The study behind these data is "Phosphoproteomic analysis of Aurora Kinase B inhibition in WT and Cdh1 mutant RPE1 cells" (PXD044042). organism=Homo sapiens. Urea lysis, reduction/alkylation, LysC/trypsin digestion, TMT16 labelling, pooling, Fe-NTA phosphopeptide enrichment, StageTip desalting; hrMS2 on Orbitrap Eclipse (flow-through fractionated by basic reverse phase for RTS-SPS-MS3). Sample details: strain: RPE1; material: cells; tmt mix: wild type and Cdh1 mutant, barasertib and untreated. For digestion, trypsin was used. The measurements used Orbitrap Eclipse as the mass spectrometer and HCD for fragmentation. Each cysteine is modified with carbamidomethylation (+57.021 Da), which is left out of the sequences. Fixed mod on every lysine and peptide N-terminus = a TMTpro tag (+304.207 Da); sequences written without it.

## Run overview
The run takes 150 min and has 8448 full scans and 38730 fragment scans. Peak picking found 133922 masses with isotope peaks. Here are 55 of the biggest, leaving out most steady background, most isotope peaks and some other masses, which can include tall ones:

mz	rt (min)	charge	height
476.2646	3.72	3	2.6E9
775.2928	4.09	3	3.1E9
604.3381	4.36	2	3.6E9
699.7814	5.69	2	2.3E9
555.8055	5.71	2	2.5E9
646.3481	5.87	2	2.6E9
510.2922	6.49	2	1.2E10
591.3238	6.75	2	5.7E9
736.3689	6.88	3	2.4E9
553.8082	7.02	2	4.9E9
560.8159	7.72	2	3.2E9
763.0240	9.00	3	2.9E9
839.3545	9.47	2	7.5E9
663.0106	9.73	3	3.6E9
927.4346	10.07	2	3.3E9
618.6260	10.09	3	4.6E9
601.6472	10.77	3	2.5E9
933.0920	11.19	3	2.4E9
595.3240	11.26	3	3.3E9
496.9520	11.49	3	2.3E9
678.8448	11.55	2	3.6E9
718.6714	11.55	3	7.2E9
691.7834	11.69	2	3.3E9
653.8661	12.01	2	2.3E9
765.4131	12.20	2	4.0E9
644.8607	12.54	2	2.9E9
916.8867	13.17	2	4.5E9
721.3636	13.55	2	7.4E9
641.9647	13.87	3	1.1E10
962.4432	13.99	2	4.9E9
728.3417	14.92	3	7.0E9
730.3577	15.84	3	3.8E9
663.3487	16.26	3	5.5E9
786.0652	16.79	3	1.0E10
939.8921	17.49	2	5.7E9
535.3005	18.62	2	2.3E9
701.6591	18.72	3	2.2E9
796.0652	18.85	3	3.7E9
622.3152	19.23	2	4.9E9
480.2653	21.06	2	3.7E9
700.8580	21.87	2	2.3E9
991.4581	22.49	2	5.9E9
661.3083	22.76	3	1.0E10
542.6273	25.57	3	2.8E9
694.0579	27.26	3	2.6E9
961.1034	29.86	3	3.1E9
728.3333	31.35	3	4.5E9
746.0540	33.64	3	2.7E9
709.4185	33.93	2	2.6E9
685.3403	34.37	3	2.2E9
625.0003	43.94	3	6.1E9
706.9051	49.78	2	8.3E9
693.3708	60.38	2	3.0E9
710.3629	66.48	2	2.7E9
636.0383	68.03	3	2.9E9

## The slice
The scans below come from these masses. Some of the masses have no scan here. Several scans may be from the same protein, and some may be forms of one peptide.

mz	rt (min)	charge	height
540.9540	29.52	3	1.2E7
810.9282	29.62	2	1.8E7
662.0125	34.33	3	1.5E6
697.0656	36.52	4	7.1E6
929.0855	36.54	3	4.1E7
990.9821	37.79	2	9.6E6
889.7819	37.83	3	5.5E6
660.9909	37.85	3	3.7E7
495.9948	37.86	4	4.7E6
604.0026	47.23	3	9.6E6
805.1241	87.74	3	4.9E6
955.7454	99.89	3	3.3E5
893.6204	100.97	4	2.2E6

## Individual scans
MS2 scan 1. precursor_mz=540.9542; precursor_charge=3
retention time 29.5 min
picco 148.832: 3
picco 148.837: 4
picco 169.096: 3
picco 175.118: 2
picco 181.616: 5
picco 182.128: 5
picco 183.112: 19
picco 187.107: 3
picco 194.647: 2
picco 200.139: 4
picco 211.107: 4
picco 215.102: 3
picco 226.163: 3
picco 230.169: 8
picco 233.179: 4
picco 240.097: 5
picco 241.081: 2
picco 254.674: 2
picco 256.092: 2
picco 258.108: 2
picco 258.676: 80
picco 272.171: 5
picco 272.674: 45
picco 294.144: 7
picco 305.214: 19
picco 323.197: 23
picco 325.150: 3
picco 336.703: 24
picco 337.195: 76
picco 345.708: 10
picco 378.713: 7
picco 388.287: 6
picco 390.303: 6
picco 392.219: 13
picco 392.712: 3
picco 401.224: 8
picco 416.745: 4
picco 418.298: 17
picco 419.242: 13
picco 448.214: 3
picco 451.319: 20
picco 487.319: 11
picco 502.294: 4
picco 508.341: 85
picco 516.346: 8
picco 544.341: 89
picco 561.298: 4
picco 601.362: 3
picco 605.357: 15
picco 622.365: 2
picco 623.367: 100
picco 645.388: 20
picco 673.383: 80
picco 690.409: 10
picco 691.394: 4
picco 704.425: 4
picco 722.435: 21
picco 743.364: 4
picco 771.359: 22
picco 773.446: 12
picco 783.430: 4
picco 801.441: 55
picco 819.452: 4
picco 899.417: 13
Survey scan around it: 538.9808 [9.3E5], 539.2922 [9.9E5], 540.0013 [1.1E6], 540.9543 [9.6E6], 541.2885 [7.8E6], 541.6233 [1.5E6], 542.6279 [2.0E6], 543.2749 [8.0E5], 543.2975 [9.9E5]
Annotated peaks: y1 (451.319), y1^2 (226.163), y2 (508.341), y2^2 (254.674), y3 (623.367), y4 (722.435), b1 (418.298), b4 (771.359), b5 (899.417), y3-18 (605.357), y4-18 (704.425), y5-18^2 (416.745), b2-98 (487.319), b3-98 (544.341), b4-98 (673.383), b5-98 (801.441), a1 (390.303), a4 (743.364), int. VD-28 (187.107), int. VD (215.102), int. EQ-18 (240.097), int. EQ (258.108), whole tag (305.214)
Call: LS(ph)GEQVDGK
Conf.: 0.99
Other contenders: none

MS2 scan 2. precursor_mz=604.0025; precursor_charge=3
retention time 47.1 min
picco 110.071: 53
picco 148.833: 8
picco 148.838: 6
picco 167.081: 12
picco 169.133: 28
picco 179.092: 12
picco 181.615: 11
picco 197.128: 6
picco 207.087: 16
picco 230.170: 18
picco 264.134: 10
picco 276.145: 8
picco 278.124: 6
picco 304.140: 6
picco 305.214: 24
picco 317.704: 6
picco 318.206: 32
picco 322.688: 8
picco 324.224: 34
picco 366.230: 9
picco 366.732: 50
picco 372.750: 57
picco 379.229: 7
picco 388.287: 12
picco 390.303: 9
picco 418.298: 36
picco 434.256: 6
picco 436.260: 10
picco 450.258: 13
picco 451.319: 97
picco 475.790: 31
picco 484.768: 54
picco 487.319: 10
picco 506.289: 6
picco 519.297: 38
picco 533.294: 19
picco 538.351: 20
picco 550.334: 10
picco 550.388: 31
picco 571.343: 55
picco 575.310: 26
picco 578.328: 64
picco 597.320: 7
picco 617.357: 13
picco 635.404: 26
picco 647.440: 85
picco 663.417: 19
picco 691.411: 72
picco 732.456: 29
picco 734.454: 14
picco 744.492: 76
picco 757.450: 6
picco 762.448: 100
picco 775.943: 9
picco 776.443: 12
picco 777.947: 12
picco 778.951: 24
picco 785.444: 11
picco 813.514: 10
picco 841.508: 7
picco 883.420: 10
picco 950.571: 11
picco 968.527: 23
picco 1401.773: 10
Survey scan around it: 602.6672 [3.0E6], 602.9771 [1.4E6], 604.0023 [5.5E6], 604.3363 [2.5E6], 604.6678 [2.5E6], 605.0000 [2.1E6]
Annotated peaks: y1 (451.319), y2 (550.388), y3 (647.440), y3^2 (324.224), y4 (744.492), y4^2 (372.750), b1 (418.298), b2 (578.328), b3 (691.411), b4 (762.448), b5^2 (450.258), y5-98 (813.514), y6-98 (950.571), y6-98^2 (475.790), b6-98 (968.527), b6-98^2 (484.768), b7-98^2 (533.294), a1 (390.303), a2 (550.334), a3 (663.417), a4 (734.454), parent-98^3 (571.343), int. PV-28 (169.133), int. PV (197.128), H immonium (110.071), whole tag (305.214)
Call: LCLAHS(ph)PPVK
Conf.: 0.99
Other contenders: none

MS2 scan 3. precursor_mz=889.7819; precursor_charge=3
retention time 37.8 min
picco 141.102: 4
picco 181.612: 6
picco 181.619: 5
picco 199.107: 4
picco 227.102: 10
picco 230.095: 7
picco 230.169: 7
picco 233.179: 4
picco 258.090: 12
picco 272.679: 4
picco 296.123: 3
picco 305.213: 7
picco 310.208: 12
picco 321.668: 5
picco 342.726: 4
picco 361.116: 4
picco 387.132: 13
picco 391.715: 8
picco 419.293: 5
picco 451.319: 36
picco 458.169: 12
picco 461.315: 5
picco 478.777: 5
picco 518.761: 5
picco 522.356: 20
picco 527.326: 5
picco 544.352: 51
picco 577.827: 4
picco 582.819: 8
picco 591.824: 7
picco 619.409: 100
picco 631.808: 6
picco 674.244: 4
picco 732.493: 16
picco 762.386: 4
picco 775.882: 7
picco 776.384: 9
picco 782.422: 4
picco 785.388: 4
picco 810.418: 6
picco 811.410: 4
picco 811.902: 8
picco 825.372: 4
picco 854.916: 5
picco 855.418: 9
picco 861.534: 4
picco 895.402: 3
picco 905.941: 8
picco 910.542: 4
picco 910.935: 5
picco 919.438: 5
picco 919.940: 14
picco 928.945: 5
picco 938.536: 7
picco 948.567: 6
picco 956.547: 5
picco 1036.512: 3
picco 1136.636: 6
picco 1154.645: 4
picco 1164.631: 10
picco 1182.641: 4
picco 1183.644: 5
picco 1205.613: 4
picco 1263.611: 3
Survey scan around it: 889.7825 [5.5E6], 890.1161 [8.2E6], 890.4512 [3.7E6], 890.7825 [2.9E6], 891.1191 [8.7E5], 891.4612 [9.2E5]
Annotated peaks: y1 (451.319), y2 (522.356), y3 (619.409), y3^2 (310.208), y4 (732.493), y5 (861.534), y6 (948.567), b1 (461.315), b2^2 (321.668), b4 (810.418), b6 (1036.512), b6^2 (518.761), b8^2 (631.808), b2-98 (544.352), b2-98^2 (272.679), b6-98 (938.536), b8-98 (1164.631), b8-98^2 (582.819), b11-98^2 (775.882), b13-98^2 (854.916), b14-98^2 (919.438), a4 (782.422), int. PE-28 (199.107), int. PE (227.102), int. PC-28 (230.095), int. PC (258.090), int. CEA (361.116), int. EPC (387.132), int. PCEA (458.169), int. PCEASE (674.244), whole tag (305.213), b11-98^2+i (776.384), b13-98^2+i (855.418)
Call: RT(ph)PAPEPEPCEASELPAK
Conf.: 0.99
Other contenders: none

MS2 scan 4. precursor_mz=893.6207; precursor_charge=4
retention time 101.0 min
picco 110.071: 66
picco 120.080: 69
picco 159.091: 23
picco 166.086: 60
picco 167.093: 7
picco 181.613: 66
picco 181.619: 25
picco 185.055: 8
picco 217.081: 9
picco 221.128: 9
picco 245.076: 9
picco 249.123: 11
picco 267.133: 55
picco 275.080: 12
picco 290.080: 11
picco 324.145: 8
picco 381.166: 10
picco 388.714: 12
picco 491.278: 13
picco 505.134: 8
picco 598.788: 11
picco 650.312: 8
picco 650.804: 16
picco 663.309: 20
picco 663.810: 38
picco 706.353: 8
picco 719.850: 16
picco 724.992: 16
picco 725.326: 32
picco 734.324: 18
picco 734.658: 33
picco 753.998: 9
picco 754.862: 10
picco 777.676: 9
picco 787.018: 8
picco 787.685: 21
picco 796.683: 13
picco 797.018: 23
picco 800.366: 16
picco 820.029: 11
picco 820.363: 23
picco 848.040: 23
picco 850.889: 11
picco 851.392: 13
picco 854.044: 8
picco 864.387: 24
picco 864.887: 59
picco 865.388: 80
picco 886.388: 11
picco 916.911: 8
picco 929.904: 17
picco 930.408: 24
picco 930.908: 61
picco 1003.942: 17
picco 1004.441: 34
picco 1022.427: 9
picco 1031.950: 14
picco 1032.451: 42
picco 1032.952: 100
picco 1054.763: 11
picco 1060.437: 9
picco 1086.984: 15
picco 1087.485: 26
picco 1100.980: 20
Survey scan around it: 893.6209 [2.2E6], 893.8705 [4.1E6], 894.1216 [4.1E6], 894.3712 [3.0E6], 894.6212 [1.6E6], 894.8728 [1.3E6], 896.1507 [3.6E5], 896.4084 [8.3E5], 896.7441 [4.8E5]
Annotated peaks: y1 (166.086), y2 (267.133), b2 (491.278), b4^2 (388.714), b7^2 (598.788), b8^2 (663.309), b9^2 (719.850), b11^2 (864.387), b12^2 (929.904), b14^2 (1031.950), y2-18 (249.123), int. GHW (381.166), int. CNDD (505.134), H immonium (110.071), F immonium (120.080), W immonium (159.091), b12^2+i (930.408)
Call: GEERPYCEICEMFGHWATNCNDDETF
Conf.: 0.90
Other contenders: none

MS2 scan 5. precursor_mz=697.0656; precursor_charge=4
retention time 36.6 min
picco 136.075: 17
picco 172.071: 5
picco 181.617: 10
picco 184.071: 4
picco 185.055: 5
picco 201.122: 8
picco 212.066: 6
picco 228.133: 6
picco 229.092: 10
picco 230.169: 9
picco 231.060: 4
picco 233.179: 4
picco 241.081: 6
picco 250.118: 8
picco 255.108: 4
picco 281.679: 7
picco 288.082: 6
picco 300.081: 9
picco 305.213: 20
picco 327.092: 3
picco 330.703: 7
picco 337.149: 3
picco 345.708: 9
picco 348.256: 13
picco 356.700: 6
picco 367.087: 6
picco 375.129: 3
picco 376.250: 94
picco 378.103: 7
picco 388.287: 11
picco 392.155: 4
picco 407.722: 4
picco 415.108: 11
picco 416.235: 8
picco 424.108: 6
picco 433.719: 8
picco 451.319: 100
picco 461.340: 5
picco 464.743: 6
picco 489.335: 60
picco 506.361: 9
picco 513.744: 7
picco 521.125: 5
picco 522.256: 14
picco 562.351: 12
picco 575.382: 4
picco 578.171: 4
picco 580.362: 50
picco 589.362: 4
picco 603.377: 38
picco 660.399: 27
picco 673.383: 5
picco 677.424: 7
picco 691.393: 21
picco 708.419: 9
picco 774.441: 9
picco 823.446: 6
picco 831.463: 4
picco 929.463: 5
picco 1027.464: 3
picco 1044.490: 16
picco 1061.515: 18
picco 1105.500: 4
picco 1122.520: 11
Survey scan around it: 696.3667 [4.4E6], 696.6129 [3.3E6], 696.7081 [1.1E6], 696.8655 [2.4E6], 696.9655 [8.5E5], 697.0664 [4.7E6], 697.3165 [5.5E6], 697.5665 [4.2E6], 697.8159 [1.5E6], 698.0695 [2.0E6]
Annotated peaks: y1 (451.319), y2 (580.362), y3 (708.419), y4 (823.446), b1 (376.250), b2 (489.335), b3 (603.377), b4 (660.399), b5 (774.441), b6 (831.463), b8 (1061.515), y2-18 (562.351), y2-18^2 (281.679), y3-17 (691.393), y3-18^2 (345.708), y7-98 (1122.520), b7-17 (929.463), b8-17 (1044.490), a1 (348.256), a2 (461.340), a3 (575.382), int. NG (172.071), int. LN (228.133), int. NN (229.092), int. DD (231.060), int. GDD (288.082), int. NNY (392.155), Y immonium (136.075), whole tag (305.213)
Call: ALNGNGDDLNNYDS(ph)DDQEK
Conf.: 0.95
Other contenders: none

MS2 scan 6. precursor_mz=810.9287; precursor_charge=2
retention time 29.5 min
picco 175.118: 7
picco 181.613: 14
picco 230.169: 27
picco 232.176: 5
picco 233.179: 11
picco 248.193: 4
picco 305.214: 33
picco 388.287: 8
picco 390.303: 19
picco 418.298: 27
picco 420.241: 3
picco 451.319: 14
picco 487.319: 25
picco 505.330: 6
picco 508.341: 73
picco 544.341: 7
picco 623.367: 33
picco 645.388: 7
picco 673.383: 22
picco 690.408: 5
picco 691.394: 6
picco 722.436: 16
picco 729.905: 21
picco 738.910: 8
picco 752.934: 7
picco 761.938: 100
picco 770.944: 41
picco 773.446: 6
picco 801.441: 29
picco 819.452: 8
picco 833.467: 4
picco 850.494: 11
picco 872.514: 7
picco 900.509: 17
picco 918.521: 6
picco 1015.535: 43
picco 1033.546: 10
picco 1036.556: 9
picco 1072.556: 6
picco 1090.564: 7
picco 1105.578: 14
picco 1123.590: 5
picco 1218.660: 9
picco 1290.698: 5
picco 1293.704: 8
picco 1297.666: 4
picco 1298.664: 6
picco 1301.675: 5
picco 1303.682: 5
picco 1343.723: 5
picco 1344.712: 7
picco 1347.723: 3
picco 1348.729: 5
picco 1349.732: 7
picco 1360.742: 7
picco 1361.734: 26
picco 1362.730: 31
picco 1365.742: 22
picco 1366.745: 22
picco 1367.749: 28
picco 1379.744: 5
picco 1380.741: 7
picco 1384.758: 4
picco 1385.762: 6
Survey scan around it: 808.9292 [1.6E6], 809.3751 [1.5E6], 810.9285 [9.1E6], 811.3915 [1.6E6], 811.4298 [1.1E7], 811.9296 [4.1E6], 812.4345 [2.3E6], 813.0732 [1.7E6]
The same neutral mass as scan 1, in a different charge state and at about the same time. Shared peaks include that scan's b1, y1, y2, y3 and y4.
Annotated peaks: y1 (451.319), y2 (508.341), y3 (623.367), y4 (722.436), y5 (850.494), y7 (1036.556), b1 (418.298), y5-17 (833.467), y8-98 (1105.578), b2-98 (487.319), b3-98 (544.341), b4-98 (673.383), b5-98 (801.441), b6-98 (900.509), b7-98 (1015.535), b8-98 (1072.556), a1 (390.303), parent-98^2 (761.938), whole tag (305.214)
Call: LS(ph)GEQVDGK
Conf.: 0.99
Other contenders: none

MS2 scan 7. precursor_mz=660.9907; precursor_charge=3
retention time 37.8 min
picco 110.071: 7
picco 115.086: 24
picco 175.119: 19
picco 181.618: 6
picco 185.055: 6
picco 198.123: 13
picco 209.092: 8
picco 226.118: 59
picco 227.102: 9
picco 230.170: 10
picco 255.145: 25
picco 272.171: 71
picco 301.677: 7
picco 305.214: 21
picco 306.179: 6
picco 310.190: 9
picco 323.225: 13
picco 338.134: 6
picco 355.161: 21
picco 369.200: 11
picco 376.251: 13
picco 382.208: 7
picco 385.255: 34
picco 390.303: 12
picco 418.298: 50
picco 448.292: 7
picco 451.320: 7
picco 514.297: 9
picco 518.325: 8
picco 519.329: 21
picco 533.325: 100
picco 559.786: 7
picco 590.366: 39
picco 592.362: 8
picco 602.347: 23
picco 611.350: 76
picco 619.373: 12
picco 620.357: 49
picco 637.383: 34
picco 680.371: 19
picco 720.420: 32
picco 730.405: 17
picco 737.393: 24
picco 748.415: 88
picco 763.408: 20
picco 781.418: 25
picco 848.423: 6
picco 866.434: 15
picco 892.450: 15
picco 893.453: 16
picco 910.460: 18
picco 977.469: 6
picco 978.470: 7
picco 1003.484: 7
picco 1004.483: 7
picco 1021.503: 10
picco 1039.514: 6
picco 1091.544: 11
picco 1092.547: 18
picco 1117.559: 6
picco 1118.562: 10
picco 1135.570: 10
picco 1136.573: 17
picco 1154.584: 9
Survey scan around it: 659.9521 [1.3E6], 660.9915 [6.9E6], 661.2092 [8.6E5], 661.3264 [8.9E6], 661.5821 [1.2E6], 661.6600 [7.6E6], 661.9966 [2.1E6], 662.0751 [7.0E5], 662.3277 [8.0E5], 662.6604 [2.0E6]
Annotated peaks: y1 (175.119), y2 (272.171), y3 (385.255), y4 (514.297), y5 (611.350), y5^2 (306.179), b1 (418.298), b2 (533.325), b3 (620.357), b4 (748.415), y2-17 (255.145), y6-98 (680.371), y7-98 (781.418), y8-98 (910.460), y10-98 (1135.570), b3-18 (602.347), b4-18 (730.405), a1 (390.303), a3 (592.362), a4 (720.420), int. QP-28 (198.123), int. PE-18 (209.092), int. QP (226.118), int. PE (227.102), int. PQE (355.161), whole tag (305.214)
Call: LDSQPQETS(ph)PELPR
Conf.: 0.98
Other contenders: none

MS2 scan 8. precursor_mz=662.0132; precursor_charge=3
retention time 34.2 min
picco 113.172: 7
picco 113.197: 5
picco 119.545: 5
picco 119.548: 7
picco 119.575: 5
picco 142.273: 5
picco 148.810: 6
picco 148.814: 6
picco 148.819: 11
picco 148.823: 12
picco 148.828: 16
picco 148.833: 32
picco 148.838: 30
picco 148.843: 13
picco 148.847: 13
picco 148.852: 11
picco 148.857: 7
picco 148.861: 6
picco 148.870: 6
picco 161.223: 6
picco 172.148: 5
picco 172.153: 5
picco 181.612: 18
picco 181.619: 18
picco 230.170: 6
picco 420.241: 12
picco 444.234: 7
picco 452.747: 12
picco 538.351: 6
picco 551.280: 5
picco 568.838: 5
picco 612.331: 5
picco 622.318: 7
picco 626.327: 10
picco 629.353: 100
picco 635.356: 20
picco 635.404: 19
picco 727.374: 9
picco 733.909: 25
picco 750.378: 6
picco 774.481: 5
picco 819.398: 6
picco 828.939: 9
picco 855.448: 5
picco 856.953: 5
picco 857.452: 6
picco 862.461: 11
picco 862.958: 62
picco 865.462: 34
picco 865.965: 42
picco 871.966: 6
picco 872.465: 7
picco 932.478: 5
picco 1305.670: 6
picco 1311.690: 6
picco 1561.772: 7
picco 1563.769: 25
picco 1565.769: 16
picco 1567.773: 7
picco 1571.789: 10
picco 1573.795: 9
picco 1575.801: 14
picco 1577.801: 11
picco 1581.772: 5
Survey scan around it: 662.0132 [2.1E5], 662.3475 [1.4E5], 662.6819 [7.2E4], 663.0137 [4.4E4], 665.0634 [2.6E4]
Annotated peaks: y2 (538.351), y3 (635.404), b1 (420.241), b2 (551.280), b3 (622.318), b4 (750.378), y4-17 (774.481), y7-98^2 (568.838), y10-98^2 (733.909), b5-98 (819.398), b6-98 (932.478), b8-98^2 (626.327), parent-98^3 (629.353)
Call: DMAQS(ph)IYRPSK
Conf.: 0.99
Other contenders: none

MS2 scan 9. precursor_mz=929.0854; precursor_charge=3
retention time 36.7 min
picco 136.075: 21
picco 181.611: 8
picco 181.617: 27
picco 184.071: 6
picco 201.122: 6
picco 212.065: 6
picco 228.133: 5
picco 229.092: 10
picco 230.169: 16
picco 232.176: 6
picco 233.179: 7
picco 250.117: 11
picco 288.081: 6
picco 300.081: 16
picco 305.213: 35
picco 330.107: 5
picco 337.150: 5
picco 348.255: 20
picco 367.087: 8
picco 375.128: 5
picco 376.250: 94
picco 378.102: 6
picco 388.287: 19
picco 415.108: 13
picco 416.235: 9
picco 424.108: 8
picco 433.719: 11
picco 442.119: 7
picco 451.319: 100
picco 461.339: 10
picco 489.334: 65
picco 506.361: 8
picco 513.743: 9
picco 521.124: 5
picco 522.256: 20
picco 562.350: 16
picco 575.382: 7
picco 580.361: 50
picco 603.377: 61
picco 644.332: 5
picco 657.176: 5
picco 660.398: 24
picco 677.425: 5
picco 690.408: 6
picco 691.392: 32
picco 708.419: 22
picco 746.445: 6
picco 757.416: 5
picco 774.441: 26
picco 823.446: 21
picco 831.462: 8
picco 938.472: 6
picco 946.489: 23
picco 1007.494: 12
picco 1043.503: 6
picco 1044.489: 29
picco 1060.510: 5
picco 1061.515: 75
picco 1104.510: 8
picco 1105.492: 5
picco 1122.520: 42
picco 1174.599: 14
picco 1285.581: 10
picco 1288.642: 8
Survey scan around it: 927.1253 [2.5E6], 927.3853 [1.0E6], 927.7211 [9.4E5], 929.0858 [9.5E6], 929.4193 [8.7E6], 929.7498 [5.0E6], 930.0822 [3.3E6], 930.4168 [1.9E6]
Same neutral mass as scan 5, in a different charge state and at about the same time. The peaks in common include scan 5's b4, b5, b6, b8, y1, y2, y3 and y4.
Annotated peaks: y1 (451.319), y2 (580.361), y3 (708.419), y4 (823.446), y5 (938.472), b1 (376.250), b2 (489.334), b3 (603.377), b4 (660.398), b5 (774.441), b6 (831.462), b7 (946.489), b8 (1061.515), b9 (1174.599), b10 (1288.642), y2-18 (562.350), y3-18 (690.408), y3-17 (691.392), y6-98 (1007.494), y7-98 (1122.520), y8-98 (1285.581), b5-17 (757.416), b8-18 (1043.503), b8-17 (1044.489), a1 (348.255), a2 (461.339), a3 (575.382), a5 (746.445), int. LN (228.133), int. NN (229.092), int. GDD (288.081), Y immonium (136.075), whole tag (305.213)
Call: ALNGNGDDLNNYDS(ph)DDQEK
Conf.: 0.99
Other contenders: none

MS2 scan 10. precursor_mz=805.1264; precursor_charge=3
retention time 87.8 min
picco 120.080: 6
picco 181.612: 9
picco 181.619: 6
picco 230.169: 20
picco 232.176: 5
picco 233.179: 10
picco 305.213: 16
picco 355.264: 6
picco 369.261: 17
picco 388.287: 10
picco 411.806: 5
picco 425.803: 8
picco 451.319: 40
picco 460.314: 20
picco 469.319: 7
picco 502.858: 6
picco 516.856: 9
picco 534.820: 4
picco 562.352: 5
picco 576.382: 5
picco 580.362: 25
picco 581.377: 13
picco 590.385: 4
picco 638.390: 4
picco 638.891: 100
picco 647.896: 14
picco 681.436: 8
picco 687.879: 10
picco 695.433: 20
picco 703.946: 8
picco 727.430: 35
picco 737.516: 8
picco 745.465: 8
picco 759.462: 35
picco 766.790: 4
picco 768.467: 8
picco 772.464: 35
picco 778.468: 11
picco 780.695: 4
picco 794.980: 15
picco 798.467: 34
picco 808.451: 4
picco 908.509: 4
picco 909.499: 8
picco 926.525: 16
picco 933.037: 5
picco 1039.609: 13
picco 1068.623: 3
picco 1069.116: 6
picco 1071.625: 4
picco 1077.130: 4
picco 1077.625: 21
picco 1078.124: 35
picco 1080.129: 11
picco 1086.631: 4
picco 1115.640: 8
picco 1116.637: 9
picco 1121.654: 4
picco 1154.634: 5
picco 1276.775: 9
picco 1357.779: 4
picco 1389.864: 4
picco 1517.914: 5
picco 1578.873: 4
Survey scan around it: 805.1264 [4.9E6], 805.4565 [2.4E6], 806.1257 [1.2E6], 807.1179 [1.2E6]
Annotated peaks: y1 (451.319), y2 (580.362), y3 (727.430), y4 (798.467), y5 (926.525), y6 (1039.609), y7 (1154.634), b1 (737.516), b1^2 (369.261), b2^2 (425.803), b6^2 (687.879), b8^2 (808.451), y2-18 (562.352), y5-18 (908.509), y5-17 (909.499), y11-98 (1578.873), b3-98^2 (460.314), b4-98^2 (516.856), b5-98^2 (581.377), b6-98 (1276.775), b6-98^2 (638.891), b7-98 (1389.864), b7-98^2 (695.433), b8-98 (1517.914), b8-98^2 (759.462), b9-98^2 (794.980), b11-98^2 (933.037), parent-98^3 (772.464), F immonium (120.080), whole tag (305.213)
Call: KIS(ph)LEDIQAFEK
Conf.: 0.99
Other contenders: none

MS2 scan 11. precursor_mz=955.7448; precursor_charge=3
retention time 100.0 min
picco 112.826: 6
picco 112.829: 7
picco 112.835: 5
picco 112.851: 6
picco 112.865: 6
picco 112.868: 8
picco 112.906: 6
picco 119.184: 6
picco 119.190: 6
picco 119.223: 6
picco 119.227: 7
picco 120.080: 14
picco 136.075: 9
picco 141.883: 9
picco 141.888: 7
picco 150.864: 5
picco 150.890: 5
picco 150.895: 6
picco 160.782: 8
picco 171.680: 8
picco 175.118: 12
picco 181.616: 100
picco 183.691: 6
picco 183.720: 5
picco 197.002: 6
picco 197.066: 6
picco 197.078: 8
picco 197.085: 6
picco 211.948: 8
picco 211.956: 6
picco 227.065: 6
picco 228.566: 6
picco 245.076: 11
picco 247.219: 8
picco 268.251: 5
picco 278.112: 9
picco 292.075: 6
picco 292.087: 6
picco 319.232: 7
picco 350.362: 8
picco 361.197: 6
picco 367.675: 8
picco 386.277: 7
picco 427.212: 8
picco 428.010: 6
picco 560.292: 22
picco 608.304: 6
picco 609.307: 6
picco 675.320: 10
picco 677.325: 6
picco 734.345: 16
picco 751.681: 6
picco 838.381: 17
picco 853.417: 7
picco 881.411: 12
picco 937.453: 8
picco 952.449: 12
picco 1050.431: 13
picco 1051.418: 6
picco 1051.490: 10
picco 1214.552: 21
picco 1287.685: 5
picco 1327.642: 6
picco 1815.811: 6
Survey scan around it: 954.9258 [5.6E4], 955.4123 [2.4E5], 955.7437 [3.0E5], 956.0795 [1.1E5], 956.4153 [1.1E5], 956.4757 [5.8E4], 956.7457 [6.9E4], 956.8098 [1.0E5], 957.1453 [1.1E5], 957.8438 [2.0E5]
Annotated peaks: y1 (175.118), y2 (361.197), y4 (560.292), y5 (675.320), y6 (838.381), y7 (937.453), y8 (1051.490), y9 (1214.552), y10 (1327.642), b3 (608.304), b7 (1050.431), b4-98 (677.325), b5-98 (734.345), b6-98 (881.411), b7-98 (952.449), F immonium (120.080), Y immonium (136.075), b3+i (609.307)
Call: GMDS(ph)GFAGGEDEIYNVYDQAWR via the M+1 peak
Conf.: 0.99
Other contenders: none

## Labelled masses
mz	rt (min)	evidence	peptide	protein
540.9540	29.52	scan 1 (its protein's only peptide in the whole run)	LS(ph)GEQVDGK	FZD6 (rests on one peptide)
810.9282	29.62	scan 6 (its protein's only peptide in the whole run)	LS(ph)GEQVDGK	FZD6 (rests on one peptide)
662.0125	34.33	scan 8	DMAQS(ph)IYRPSK	SNW1
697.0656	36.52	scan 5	ALNGNGDDLNNYDS(ph)DDQEK	CLIP1
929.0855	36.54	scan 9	ALNGNGDDLNNYDS(ph)DDQEK	CLIP1
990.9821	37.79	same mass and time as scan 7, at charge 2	LDSQPQETS(ph)PELPR	TRAFD1
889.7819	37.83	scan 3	RT(ph)PAPEPEPCEASELPAK	CIZ1
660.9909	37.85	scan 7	LDSQPQETS(ph)PELPR	TRAFD1
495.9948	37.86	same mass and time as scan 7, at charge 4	LDSQPQETS(ph)PELPR	TRAFD1
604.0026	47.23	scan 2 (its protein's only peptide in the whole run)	LCLAHS(ph)PPVK	PPP1R3C (rests on one peptide)
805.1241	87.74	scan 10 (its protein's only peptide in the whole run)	KIS(ph)LEDIQAFEK	DNAJC9 (rests on one peptide)
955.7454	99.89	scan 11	GMDS(ph)GFAGGEDEIYNVYDQAWR via the M+1 peak	SNW1
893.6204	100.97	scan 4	GEERPYCEICEMFGHWATNCNDDETF	CLIP1

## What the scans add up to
- Scans 4, 5 and 9: 2 peptides of CAP-Gly domain-containing linker protein 1 (CLIP1, P30622). These scans cover residues 1351-1369 and 1413-1438 of its 1438 residues.
- Scans 8 and 11: 2 peptides of SNW domain-containing protein 1 (SNW1, Q13573). These scans cover residues 417-438 and 442-452 of its 536 residues.